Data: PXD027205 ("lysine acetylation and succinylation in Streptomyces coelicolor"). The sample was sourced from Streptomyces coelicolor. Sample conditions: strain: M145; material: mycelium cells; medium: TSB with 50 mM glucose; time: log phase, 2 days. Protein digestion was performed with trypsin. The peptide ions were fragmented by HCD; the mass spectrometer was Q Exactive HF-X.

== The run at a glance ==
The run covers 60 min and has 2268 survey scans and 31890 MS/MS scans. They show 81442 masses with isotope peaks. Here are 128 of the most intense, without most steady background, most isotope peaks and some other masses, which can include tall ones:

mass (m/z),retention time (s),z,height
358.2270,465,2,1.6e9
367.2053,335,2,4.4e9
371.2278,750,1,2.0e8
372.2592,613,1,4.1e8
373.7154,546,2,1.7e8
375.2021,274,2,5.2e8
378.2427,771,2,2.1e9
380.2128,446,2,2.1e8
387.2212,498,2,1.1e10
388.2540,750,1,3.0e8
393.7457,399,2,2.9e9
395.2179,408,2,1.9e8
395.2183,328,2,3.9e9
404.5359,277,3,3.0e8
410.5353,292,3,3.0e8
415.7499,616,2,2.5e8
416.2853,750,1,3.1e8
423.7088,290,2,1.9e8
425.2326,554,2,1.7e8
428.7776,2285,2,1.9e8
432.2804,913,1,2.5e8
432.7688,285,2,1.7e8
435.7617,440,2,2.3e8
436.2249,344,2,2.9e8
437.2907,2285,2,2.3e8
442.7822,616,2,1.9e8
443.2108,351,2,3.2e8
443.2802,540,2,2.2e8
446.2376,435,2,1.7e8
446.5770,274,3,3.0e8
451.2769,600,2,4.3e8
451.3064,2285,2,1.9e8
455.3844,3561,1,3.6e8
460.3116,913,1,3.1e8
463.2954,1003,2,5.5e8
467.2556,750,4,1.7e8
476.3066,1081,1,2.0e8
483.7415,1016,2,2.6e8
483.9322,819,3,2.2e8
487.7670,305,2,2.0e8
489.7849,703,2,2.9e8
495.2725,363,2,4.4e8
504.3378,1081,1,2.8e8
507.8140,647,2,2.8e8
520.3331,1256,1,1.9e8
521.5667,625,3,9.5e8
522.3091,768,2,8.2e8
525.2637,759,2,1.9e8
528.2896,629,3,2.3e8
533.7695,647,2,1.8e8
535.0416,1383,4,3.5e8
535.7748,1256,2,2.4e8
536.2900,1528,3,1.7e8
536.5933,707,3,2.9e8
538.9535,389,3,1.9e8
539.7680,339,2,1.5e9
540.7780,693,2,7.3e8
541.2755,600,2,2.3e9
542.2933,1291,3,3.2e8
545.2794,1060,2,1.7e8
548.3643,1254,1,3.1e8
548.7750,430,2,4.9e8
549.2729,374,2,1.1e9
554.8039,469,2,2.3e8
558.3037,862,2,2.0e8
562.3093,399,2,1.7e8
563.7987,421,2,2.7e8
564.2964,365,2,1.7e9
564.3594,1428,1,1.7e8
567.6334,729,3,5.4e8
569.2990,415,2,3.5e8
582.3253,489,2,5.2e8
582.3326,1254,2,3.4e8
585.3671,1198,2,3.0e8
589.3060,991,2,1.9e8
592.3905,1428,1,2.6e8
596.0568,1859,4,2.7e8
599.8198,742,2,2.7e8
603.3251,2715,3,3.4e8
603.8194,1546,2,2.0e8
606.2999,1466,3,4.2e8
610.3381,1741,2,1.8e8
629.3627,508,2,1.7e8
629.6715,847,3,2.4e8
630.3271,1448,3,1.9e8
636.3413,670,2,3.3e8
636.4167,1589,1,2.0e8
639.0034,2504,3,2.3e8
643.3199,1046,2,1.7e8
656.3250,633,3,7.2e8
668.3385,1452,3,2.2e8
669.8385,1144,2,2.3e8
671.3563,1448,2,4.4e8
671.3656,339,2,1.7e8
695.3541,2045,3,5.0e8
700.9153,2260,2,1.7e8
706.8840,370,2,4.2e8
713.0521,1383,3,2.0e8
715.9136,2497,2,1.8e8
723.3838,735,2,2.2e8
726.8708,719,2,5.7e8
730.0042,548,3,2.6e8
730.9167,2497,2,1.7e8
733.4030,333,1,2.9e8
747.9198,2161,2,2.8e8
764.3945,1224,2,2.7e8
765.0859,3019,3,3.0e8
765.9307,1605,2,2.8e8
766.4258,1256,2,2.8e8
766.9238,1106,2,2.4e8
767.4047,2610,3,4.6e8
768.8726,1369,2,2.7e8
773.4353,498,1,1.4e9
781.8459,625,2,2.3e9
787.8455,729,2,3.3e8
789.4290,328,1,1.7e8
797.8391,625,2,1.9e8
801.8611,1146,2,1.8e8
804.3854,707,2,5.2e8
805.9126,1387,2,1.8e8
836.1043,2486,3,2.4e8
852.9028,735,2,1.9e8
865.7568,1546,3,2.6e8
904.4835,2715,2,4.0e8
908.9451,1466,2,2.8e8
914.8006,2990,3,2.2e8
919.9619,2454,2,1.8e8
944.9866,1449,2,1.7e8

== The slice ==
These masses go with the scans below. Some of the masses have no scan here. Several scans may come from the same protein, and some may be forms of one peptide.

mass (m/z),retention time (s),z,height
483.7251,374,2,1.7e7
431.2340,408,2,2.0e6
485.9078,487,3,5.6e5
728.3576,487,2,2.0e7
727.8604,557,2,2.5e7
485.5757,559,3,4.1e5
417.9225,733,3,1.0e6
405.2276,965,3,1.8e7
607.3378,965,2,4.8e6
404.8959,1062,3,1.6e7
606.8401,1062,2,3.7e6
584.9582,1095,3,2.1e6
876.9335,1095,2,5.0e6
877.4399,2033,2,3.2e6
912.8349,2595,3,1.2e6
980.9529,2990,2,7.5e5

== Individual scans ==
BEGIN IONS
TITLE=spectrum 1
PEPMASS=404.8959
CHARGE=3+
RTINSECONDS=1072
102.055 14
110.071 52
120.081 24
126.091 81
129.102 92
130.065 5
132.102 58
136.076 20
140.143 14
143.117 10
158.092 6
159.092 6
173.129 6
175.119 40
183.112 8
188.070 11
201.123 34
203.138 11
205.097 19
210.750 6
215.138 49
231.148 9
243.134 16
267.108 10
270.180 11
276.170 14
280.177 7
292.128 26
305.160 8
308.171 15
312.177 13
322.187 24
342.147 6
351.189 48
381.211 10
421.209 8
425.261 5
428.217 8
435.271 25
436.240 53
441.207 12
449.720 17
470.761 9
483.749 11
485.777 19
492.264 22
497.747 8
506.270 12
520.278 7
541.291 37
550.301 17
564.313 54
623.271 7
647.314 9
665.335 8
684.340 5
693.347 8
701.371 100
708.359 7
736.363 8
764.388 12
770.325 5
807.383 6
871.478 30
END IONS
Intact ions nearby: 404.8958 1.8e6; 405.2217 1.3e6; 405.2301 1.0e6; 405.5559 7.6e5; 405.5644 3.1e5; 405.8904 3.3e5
Ions assigned: y1 175.119, y2 322.187, y3 435.271, y4 564.313, y5 701.371, y5^2+ 351.189, y6 871.478, y6^2+ 436.240, y7^2+ 485.777, y8^2+ 550.301, b2 243.134, y1-17 158.092, y2-17 305.160, y5-17 684.340, y8-18^2+ 541.291, a2 215.138, internal-HE 267.108, internal-VK(+42.01) 270.180, internal-K(+42.01)H-28 280.177, internal-K(+42.01)H 308.171, immonium E 102.055, immonium H 110.071, immonium F 120.081, immonium K(ac)-17 126.091, immonium K(ac) 143.117
First choice: LEVK(+42.01)HEIFR
Probability: 99%
Source protein: 3-hydroxybutyryl-coA dehydrogenase (SCO5385, Q9K4C6)

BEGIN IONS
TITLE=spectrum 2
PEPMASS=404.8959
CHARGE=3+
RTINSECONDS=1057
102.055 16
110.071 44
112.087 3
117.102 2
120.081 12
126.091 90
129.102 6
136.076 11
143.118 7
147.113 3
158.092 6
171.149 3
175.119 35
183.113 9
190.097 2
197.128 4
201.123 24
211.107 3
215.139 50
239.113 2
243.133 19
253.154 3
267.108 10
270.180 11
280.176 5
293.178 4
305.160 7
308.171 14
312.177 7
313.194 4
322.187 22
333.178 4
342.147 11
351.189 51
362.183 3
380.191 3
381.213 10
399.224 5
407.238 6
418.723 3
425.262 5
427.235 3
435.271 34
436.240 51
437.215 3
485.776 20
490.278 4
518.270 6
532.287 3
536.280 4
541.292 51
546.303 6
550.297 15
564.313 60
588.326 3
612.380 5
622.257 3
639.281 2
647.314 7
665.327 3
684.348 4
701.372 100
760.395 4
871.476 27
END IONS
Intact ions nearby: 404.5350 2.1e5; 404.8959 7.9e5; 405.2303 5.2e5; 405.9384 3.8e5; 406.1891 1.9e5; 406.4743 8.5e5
The same precursor as scan 1 and at about the same time. Recurring here: that scan's y3, y4, y5, y5^2+, y6, y6^2+, y7^2+ and y8^2+.
Ions assigned: y1 175.119, y2 322.187, y3 435.271, y4 564.313, y5 701.372, y5^2+ 351.189, y6 871.476, y6^2+ 436.240, y7^2+ 485.776, y8^2+ 550.297, b2 243.133, y1-17 158.092, y2-17 305.160, y4-18 546.303, y5-17 684.348, y6-18^2+ 427.235, y8-18^2+ 541.292, b6-18 760.395, a2 215.139, parent-17^3+ 399.224, internal-HE-28 239.113, internal-HE 267.108, internal-VK(+42.01) 270.180, internal-K(+42.01)H-28 280.176, internal-K(+42.01)H 308.171, internal-HEI-18 362.183, internal-HEI 380.191, internal-VK(+42.01)H 407.238, internal-K(+42.01)HE 437.215, internal-EVK(+42.01)H 536.280, immonium E 102.055, immonium H 110.071, immonium R-17 112.087, immonium F 120.081, immonium K(ac)-17 126.091, immonium K(ac) 143.118
First choice: LEVK(+42.01)HEIFR
Probability: 99%
Source protein: 3-hydroxybutyryl-coA dehydrogenase (SCO5385, Q9K4C6)

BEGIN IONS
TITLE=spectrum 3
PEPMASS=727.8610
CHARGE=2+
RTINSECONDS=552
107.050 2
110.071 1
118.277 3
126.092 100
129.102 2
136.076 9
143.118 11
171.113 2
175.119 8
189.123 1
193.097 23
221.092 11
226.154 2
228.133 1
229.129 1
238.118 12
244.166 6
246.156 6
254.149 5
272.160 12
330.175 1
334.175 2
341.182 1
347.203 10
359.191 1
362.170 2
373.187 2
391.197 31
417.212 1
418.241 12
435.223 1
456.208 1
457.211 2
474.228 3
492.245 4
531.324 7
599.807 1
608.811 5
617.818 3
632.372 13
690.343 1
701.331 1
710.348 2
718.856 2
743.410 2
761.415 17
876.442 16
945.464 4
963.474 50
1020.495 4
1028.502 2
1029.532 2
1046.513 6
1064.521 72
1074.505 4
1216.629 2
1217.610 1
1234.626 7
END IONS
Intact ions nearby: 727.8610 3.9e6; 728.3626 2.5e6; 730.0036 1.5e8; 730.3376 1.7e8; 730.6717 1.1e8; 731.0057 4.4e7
Ions assigned: y1 175.119, y2 246.156, y3 347.203, y4 418.241, y5 531.324, y6 632.372, y7 761.415, y8 876.442, y9 963.474, y10 1064.521, y11 1234.626, y11^2+ 617.818, b2 221.092, b3 391.197, b4 492.245, y2-17 229.129, y3-17 330.175, y7-18 743.410, y9-18 945.464, y10-18 1046.513, y11-17 1217.610, y11-18^2+ 608.811, y12-18^2+ 690.343, b3-18 373.187, a2 193.097, parent-18^2+ 718.856, internal-K(+42.01)T-28 244.166, internal-K(+42.01)T-18 254.149, internal-K(+42.01)T 272.160, internal-YK(+42.01) 334.175, internal-K(+42.01)TS-18 341.182, internal-K(+42.01)TS 359.191, internal-YK(+42.01)T-18 417.212, internal-YK(+42.01)T 435.223, immonium K(ac)-17 126.092, immonium Y 136.076, immonium K(ac) 143.118
First choice: GYK(+42.01)TSDETLATAR
Probability: 99%
Source protein: 3-hydroxybutyryl-coA dehydrogenase (SCO5385, Q9K4C6)

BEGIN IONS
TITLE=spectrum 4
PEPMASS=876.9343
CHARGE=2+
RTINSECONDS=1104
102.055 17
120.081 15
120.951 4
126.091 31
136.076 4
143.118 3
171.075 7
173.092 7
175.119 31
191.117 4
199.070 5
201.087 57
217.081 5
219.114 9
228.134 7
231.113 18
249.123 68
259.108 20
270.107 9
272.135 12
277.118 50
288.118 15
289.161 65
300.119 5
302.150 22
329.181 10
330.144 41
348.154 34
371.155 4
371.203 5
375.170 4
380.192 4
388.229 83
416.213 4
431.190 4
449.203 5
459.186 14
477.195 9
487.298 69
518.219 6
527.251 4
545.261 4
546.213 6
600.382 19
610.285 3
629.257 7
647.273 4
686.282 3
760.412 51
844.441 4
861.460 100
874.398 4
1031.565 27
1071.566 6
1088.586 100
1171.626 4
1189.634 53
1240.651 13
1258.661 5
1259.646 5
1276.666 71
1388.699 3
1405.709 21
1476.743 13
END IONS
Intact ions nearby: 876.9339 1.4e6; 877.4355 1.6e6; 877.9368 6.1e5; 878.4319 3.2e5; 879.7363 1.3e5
Ions assigned: y1 175.119, y2 289.161, y3 388.229, y4 487.298, y5 600.382, y6 760.412, y7 861.460, y8 1031.565, y9 1088.586, y10 1189.634, y11 1276.666, y12 1405.709, y13 1476.743, b2 277.118, b3 348.154, b4 477.195, y2-17 272.135, y3-17 371.203, y9-17 1071.566, y10-18 1171.626, y11-18 1258.661, y11-17 1259.646, b2-18 259.108, b3-18 330.144, b4-18 459.186, b5-18 546.213, b8-18 874.398, a1 102.055, a2 249.123, a4 449.203, internal-AE-28 173.092, internal-FA-28 191.117, internal-ES-18 199.070, internal-AE 201.087, internal-ES 217.081, internal-FA 219.114, internal-GK(+42.01) 228.134, internal-AES-18 270.107, internal-AES 288.118, internal-TGK(+42.01) 329.181, internal-TC(+57.02)I 375.170, internal-STGK(+42.01) 416.213, immonium F 120.081, immonium K(ac)-17 126.091, immonium K(ac) 143.118
First choice: EFAESTGK(+42.01)TC(+57.02)IVVNR
Probability: 99%
Source protein: 3-hydroxybutyryl-coA dehydrogenase (SCO5385, Q9K4C6)

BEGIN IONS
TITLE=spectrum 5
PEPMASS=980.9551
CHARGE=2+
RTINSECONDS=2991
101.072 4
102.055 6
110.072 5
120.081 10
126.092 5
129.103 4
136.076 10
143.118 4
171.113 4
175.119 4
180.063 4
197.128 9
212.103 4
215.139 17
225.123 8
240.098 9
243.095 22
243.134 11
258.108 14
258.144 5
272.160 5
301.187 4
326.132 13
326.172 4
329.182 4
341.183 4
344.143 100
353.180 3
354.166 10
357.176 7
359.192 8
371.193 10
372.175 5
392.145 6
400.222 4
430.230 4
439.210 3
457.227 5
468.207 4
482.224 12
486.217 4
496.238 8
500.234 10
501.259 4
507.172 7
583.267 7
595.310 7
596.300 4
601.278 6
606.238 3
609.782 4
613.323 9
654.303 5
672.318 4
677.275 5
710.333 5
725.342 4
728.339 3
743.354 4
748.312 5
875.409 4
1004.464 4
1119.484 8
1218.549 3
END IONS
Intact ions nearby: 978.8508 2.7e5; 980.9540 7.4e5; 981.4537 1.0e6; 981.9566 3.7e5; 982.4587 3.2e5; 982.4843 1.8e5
Ions assigned: nothing assigned
First choice: none found

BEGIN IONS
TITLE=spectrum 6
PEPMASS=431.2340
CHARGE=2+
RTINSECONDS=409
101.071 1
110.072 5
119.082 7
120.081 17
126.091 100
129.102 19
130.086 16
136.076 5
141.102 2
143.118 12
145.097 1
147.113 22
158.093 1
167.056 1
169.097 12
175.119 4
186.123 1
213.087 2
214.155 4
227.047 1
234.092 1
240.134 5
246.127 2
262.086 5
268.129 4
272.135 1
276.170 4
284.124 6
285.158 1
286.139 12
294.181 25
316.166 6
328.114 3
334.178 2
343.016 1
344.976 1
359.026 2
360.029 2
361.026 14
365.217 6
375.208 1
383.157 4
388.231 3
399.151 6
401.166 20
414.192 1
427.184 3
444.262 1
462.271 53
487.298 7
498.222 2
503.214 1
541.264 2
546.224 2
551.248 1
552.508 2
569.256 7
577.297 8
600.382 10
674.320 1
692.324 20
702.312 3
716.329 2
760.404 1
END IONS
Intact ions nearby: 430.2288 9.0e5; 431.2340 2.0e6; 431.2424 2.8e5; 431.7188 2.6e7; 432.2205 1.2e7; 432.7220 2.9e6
Against scan 4, the neutral mass is about 891.40 Da lighter. Recurring here: scan 4's y1, y3, y4 and y5.
Ions assigned: y1 175.119, y3 388.231, y4 487.298, y5 600.382, b2 262.086, y1-17 158.093, y2-17 272.135, a2 234.092
First choice: TC(+57.02)IVVNR
Probability: 90%
Source protein: 3-hydroxybutyryl-coA dehydrogenase (SCO5385, Q9K4C6)

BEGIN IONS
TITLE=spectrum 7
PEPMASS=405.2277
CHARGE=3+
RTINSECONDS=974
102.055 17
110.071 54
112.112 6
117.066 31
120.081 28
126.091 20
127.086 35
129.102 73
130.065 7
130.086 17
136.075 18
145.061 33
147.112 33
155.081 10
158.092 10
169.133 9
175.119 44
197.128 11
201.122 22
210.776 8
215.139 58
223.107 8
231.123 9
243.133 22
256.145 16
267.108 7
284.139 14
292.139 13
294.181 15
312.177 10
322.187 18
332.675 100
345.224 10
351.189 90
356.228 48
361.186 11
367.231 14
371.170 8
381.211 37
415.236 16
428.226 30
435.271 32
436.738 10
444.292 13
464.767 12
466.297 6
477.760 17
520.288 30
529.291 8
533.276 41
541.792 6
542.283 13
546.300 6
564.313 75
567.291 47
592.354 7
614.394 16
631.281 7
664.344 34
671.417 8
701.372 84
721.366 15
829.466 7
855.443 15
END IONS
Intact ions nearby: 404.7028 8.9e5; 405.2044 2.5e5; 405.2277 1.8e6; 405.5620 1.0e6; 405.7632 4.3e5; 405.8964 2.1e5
Ions assigned: nothing assigned
First choice: no reliable match

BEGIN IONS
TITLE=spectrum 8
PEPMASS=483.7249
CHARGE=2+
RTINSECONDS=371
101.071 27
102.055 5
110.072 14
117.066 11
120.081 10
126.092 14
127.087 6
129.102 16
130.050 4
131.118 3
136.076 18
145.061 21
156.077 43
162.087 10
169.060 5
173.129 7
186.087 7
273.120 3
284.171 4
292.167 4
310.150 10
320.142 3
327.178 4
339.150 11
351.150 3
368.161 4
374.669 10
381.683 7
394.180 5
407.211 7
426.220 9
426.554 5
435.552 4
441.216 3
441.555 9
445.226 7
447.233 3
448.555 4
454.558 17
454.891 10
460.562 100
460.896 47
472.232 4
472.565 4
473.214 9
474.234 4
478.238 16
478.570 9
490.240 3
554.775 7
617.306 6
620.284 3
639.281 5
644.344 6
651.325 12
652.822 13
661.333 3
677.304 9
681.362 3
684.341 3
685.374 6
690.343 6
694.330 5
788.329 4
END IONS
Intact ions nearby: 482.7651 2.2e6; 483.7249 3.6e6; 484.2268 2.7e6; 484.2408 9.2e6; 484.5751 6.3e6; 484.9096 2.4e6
Ions assigned: y1 156.077, y2 327.178, y3 490.240, y5 694.330, b2 145.061, b3 273.120, y2-17 310.150, y3-18 472.232, y3-17 473.214, y4-17 620.284, y5-17 677.304, a2 117.066, internal-GFY 368.161, immonium Q 101.071, immonium H 110.072, immonium F 120.081, immonium Y 136.076
First choice: SGQGFYK(+43.01)H
Probability: 90%
Source protein: 3-hydroxybutyryl-coA dehydrogenase (SCO5385, Q9K4C6)

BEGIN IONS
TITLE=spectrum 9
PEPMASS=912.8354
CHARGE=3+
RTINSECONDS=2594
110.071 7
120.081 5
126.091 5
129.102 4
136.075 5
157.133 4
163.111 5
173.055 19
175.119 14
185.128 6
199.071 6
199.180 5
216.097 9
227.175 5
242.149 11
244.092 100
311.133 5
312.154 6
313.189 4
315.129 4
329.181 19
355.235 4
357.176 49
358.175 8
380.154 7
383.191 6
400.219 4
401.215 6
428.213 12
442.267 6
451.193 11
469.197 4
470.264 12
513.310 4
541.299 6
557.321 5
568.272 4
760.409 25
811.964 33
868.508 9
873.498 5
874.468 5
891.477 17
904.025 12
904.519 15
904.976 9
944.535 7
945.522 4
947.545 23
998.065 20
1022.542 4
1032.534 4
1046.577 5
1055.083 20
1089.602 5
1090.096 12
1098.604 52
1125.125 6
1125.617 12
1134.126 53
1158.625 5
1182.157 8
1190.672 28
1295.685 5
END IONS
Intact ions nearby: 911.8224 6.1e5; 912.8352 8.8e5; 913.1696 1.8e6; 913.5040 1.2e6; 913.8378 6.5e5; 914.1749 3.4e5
Ions assigned: y1 175.119, y3 401.215, y4 557.321, y14^2+ 811.964, y15^2+ 868.508, y16^2+ 904.025, y17^2+ 947.545, y18^2+ 998.065, y19^2+ 1055.083, y20^2+ 1098.604, y21^2+ 1134.126, y22^2+ 1190.672, b2 173.055, b3 244.092, b4 357.176, b5 470.264, b6 541.299, y19-17^2+ 1046.577, y20-18^2+ 1089.602, y20-17^2+ 1090.096, y21-18^2+ 1125.125, y21-17^2+ 1125.617, y22-17^2+ 1182.157, a3 216.097, a4 329.181, a5 442.267, internal-AI-28 157.133, internal-AI 185.128, internal-IL-28 199.180, internal-IL 227.175, internal-GAI 242.149, internal-K(+42.01)IA 355.235, immonium K(ac)-17 126.091, y16^2+ isotope 904.519
First choice: DGAILASNTSAIPITK(+42.01)IAAVTERPER
Probability: 99%
Source protein: 3-hydroxybutyryl-coA dehydrogenase (SCO5385, Q9K4C6)

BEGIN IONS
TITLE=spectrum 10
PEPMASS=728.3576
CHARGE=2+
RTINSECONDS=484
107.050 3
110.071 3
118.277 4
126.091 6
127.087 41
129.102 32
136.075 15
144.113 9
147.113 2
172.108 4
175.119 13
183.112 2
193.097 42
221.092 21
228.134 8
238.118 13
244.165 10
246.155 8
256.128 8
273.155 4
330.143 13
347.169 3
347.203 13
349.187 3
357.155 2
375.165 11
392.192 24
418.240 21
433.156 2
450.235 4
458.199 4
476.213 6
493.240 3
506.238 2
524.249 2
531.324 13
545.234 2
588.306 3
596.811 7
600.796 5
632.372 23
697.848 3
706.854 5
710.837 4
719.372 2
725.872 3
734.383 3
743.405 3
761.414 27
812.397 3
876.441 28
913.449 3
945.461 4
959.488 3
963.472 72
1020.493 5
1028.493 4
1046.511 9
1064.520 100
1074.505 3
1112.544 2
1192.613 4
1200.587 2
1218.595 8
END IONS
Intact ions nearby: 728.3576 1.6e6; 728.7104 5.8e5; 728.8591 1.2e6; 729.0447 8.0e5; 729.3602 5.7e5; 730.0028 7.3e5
Compared with scan 3, the neutral mass is about 0.99 Da heavier. Recurring here: scan 3's y3, y4, y5, y6, y7, y8, y9 and y10. Moved by the same mass: that scan's b3 to 392.192, b4 to 493.240.
Ions assigned: y1 175.119, y2 246.155, y3 347.203, y4 418.240, y5 531.324, y6 632.372, y7 761.414, y8 876.441, y9 963.472, y10 1064.520, b2 221.092, b3 392.192, b4 493.240, y7-18 743.405, y9-18 945.461, y10-18 1046.511, y10-17^2+ 524.249, y11-17 1218.595, b3-17 375.165, b4-17 476.213, a2 193.097, internal-K(+43.01)T 273.155, internal-TSDE 433.156, immonium Y 136.075
First choice: GYK(+43.01)TSDETLATAR
Probability: 85%
Next best: (+43.01)-GYKTSDETLATAR (5%)
Source protein: 3-hydroxybutyryl-coA dehydrogenase (SCO5385, Q9K4C6)

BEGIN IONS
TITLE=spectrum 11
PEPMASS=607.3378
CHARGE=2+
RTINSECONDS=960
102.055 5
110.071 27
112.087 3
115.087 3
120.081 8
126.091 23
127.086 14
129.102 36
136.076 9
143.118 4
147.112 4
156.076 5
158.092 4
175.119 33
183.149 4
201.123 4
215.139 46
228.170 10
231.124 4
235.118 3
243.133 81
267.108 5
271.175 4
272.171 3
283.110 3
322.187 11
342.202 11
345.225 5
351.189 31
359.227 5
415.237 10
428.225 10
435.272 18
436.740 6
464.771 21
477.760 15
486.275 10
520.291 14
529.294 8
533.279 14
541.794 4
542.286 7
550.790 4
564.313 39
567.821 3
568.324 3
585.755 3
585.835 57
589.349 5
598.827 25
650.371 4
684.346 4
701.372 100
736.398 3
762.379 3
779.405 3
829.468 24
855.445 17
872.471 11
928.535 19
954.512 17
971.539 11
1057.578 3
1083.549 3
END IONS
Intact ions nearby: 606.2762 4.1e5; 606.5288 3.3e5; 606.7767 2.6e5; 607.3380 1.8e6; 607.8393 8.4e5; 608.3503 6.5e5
Relative to scan 1, the neutral mass is about 1.00 Da heavier. Recurring here: that scan's b2, y1, y2, y3, y4, y5 and y5^2+. Shifted by that mass, divided by the ion's charge: scan 1's y6 to 872.471, y6^2+ to 436.740, y7^2+ to 486.275, y8^2+ to 550.790.
Ions assigned: y1 175.119, y2 322.187, y3 435.272, y4 564.313, y5 701.372, y5^2+ 351.189, y6 872.471, y6^2+ 436.740, y7 971.539, y7^2+ 486.275, y8^2+ 550.790, b2 243.133, b3 342.202, b6 779.405, y1-17 158.092, y5-17 684.346, y6-17 855.445, y6-17^2+ 428.225, y7-17 954.512, y7-17^2+ 477.760, y8-17 1083.549, y8-18^2+ 541.794, y8-17^2+ 542.286, b6-17 762.379, a2 215.139, parent-17^2+ 598.827, internal-HE 267.108, internal-VK(+43.01) 271.175, immonium E 102.055, immonium H 110.071, immonium R-17 112.087, immonium F 120.081
First choice: LEVK(+43.01)HEIFR
Probability: 90%
Source protein: 3-hydroxybutyryl-coA dehydrogenase (SCO5385, Q9K4C6)

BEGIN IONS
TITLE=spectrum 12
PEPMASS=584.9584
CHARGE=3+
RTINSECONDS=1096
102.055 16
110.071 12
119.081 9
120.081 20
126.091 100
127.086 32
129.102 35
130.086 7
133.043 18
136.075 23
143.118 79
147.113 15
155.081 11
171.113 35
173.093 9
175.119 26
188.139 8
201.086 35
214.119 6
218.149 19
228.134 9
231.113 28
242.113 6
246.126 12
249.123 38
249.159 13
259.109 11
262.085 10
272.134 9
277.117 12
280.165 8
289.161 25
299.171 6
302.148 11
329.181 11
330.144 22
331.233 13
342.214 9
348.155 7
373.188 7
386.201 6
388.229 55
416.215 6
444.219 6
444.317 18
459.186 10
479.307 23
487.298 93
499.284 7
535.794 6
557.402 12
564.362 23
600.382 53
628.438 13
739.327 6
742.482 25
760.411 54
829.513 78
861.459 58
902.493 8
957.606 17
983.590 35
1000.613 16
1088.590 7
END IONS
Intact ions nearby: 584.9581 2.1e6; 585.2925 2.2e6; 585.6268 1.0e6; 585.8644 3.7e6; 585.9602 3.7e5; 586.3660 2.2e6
The same neutral mass as scan 4, in a different charge state and at about the same time. Recurring here: scan 4's y1, y2, y3, y4, y5, y6, y7 and y9.
Ions assigned: y1 175.119, y2 289.161, y3 388.229, y4 487.298, y5 600.382, y6 760.411, y7 861.459, y9 1088.590, b2 277.117, b3 348.155, y2-17 272.134, y9-18^2+ 535.794, b2-18 259.109, b3-18 330.144, b4-18 459.186, a1 102.055, a2 249.123, internal-TGK(+42.01) 329.181, internal-C(+57.02)IV 373.188, internal-STGK(+42.01) 416.215, immonium F 120.081, immonium K(ac)-17 126.091, immonium C(cam) 133.043, immonium K(ac) 143.118
First choice: EFAESTGK(+42.01)TC(+57.02)IVVNR
Probability: 99%
Source protein: 3-hydroxybutyryl-coA dehydrogenase (SCO5385, Q9K4C6)

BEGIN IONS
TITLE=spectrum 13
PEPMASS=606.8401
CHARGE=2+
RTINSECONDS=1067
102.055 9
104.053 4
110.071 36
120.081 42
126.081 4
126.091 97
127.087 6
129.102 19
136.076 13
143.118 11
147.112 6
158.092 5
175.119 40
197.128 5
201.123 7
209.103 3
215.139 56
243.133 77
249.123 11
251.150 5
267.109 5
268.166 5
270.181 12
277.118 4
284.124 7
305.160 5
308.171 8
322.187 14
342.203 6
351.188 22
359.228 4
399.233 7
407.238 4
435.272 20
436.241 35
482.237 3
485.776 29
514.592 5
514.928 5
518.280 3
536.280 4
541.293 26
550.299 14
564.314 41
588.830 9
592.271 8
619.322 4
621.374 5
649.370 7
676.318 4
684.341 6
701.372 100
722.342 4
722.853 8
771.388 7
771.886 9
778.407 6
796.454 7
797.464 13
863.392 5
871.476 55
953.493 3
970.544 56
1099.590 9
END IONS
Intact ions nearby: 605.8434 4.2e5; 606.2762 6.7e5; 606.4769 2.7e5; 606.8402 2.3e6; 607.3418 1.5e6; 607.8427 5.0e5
The same neutral mass as scan 1, in a different charge state and at about the same time. The peaks in common include that scan's y3, y4, y5, y5^2+, y6, y6^2+, y7^2+ and y8^2+.
Ions assigned: y1 175.119, y2 322.187, y3 435.272, y4 564.314, y5 701.372, y5^2+ 351.188, y6 871.476, y6^2+ 436.241, y7 970.544, y7^2+ 485.776, y8 1099.590, y8^2+ 550.299, b2 243.133, b3 342.203, b5 649.370, b6 778.407, y1-17 158.092, y2-17 305.160, y5-17 684.341, y8-18^2+ 541.293, a2 215.139, a5 621.374, internal-HE 267.109, internal-VK(+42.01) 270.181, internal-K(+42.01)H 308.171, internal-VK(+42.01)H 407.238, internal-EVK(+42.01)H 536.280, immonium E 102.055, immonium H 110.071, immonium F 120.081, immonium K(ac)-17 126.091, immonium K(ac) 143.118
First choice: LEVK(+42.01)HEIFR
Probability: 99%
Source protein: 3-hydroxybutyryl-coA dehydrogenase (SCO5385, Q9K4C6)

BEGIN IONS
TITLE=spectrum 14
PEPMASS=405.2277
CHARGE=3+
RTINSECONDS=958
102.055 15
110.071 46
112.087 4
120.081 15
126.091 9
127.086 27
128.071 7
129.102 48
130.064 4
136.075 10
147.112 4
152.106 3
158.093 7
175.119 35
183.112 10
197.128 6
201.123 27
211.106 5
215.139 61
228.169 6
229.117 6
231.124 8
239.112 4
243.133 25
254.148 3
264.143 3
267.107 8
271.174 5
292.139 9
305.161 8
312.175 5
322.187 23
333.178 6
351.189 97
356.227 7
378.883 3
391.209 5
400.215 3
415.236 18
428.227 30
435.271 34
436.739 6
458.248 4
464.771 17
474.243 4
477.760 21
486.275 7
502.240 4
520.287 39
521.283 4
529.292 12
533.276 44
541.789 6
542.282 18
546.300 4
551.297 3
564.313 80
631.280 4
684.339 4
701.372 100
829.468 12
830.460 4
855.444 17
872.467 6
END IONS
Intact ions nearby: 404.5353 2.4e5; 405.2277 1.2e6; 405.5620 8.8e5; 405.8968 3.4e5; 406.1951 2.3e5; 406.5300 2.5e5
Same neutral mass as scan 11, at another charge and at about the same time. Shared peaks include scan 11's y2, y3, y4, y5, y5^2+, y6, y6^2+ and y7^2+.
Ions assigned: y1 175.119, y2 322.187, y3 435.271, y4 564.313, y5 701.372, y5^2+ 351.189, y6 872.467, y6^2+ 436.739, y7^2+ 486.275, b2 243.133, y1-17 158.093, y2-17 305.161, y4-18 546.300, y5-17 684.339, y6-17 855.444, y6-17^2+ 428.227, y7-17^2+ 477.760, y8-18^2+ 541.789, y8-17^2+ 542.282, a2 215.139, internal-EV-28 201.123, internal-EV-18 211.106, internal-EV 229.117, internal-HE-28 239.112, internal-HE 267.107, internal-VK(+43.01) 271.174, internal-EVK(+43.01) 400.215, internal-K(+43.01)HEI 551.297, immonium E 102.055, immonium H 110.071, immonium R-17 112.087, immonium F 120.081
First choice: LEVK(+43.01)HEIFR
Probability: 80%
Next best: (+43.01)-LEVKHEIFR (10%)
Source protein: 3-hydroxybutyryl-coA dehydrogenase (SCO5385, Q9K4C6)

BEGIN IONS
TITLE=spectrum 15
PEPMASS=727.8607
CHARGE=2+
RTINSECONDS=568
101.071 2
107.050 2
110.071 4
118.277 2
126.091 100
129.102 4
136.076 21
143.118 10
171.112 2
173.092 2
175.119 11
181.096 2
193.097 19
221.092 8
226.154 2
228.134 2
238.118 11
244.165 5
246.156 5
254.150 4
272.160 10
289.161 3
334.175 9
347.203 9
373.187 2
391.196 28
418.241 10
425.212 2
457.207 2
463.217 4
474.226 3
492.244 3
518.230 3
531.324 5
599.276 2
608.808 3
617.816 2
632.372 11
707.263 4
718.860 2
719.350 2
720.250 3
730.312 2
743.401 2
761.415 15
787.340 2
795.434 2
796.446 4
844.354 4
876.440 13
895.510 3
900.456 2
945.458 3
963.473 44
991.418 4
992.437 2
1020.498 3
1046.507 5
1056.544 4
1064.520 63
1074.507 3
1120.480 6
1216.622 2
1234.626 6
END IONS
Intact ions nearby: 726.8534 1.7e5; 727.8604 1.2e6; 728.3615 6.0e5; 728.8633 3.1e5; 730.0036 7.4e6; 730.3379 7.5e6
Same precursor as scan 3 and at about the same time. Recurring here: scan 3's y5, y6, y7, y8, y9, y10, y11 and y11^2+.
Ions assigned: y1 175.119, y2 246.156, y3 347.203, y4 418.241, y5 531.324, y6 632.372, y7 761.415, y8 876.440, y9 963.473, y10 1064.520, y11 1234.626, y11^2+ 617.816, b2 221.092, b3 391.196, b4 492.244, y7-18 743.401, y9-18 945.458, y10-18 1046.507, y11-18 1216.622, y11-18^2+ 608.808, b3-18 373.187, a2 193.097, parent-18^2+ 718.860, parent-17^2+ 719.350, internal-AT 173.092, internal-K(+42.01)T-28 244.165, internal-K(+42.01)T-18 254.150, internal-K(+42.01)T 272.160, internal-YK(+42.01) 334.175, immonium K(ac)-17 126.091, immonium Y 136.076, immonium K(ac) 143.118
First choice: GYK(+42.01)TSDETLATAR
Probability: 99%
Source protein: 3-hydroxybutyryl-coA dehydrogenase (SCO5385, Q9K4C6)

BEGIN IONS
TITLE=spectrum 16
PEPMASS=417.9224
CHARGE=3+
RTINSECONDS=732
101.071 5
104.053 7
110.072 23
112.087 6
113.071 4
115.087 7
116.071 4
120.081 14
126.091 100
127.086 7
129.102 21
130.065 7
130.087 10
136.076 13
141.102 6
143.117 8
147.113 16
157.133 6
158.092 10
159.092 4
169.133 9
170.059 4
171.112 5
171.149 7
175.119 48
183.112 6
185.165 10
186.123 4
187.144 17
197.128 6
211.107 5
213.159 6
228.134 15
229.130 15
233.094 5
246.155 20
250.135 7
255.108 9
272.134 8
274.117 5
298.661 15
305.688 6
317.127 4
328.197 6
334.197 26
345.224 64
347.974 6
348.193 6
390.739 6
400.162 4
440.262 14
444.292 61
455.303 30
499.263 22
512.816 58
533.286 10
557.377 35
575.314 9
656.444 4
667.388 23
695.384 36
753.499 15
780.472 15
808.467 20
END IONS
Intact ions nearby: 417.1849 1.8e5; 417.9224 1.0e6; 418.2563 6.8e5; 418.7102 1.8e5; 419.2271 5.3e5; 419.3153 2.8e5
Ions assigned: y1 175.119, y2 246.155, y3 345.224, y4 444.292, y5 557.377, y6 656.444, y7 753.499, y8^2+ 455.303, y9^2+ 512.816, b2 228.134, b4 499.263, b4^2+ 250.135, b5^2+ 298.661, b6 695.384, b6^2+ 348.193, b7 808.467, y1-17 158.092, y2-17 229.130, y3-17 328.197, b2-17 211.107, a6 667.388, a7 780.472, internal-PV-28 169.133, internal-VA 171.112, internal-VL-28 185.165, internal-PV 197.128, internal-VL 213.159, internal-DR 272.134, immonium R-17 112.087, immonium K(ac)-17 126.091, immonium K(ac) 143.117
First choice: GK(+42.01)DRPVLVVAR
Probability: 98%
Source protein: Type II toxin-antitoxin system PemK/MazF family toxin (SCO0908, Q9RD03)

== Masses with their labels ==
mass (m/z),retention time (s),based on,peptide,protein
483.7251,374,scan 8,SGQGFYK(+43.01)H,3-hydroxybutyryl-coA dehydrogenase (Q9K4C6)
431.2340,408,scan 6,TC(+57.02)IVVNR,3-hydroxybutyryl-coA dehydrogenase (Q9K4C6)
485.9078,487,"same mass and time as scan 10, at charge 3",GYK(+43.01)TSDETLATAR (site uncertain),3-hydroxybutyryl-coA dehydrogenase (Q9K4C6)
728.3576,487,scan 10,GYK(+43.01)TSDETLATAR (site uncertain),3-hydroxybutyryl-coA dehydrogenase (Q9K4C6)
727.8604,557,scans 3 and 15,GYK(+42.01)TSDETLATAR,3-hydroxybutyryl-coA dehydrogenase (Q9K4C6)
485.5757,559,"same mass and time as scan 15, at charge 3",GYK(+42.01)TSDETLATAR,3-hydroxybutyryl-coA dehydrogenase (Q9K4C6)
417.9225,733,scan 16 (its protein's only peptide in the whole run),GK(+42.01)DRPVLVVAR,Type II toxin-antitoxin system PemK/MazF family toxin (Q9RD03) (rests on one peptide)
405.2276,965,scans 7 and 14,LEVK(+43.01)HEIFR (site uncertain),3-hydroxybutyryl-coA dehydrogenase (Q9K4C6)
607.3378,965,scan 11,LEVK(+43.01)HEIFR,3-hydroxybutyryl-coA dehydrogenase (Q9K4C6)
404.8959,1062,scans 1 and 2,LEVK(+42.01)HEIFR,3-hydroxybutyryl-coA dehydrogenase (Q9K4C6)
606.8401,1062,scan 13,LEVK(+42.01)HEIFR,3-hydroxybutyryl-coA dehydrogenase (Q9K4C6)
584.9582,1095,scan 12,EFAESTGK(+42.01)TC(+57.02)IVVNR,3-hydroxybutyryl-coA dehydrogenase (Q9K4C6)
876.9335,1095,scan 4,EFAESTGK(+42.01)TC(+57.02)IVVNR,3-hydroxybutyryl-coA dehydrogenase (Q9K4C6)
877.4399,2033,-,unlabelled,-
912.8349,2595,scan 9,DGAILASNTSAIPITK(+42.01)IAAVTERPER,3-hydroxybutyryl-coA dehydrogenase (Q9K4C6)
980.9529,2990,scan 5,unlabelled,-

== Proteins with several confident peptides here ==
- Scans 1, 2, 3, 4, 6, 8, 9, 10, 11, 12, 13, 14 and 15: 6 peptides of 3-hydroxybutyryl-coA dehydrogenase (SCO5385, Q9K4C6). These scans cover residues 93-101, 109-134, 155-182 and 275-282 of its 282 residues.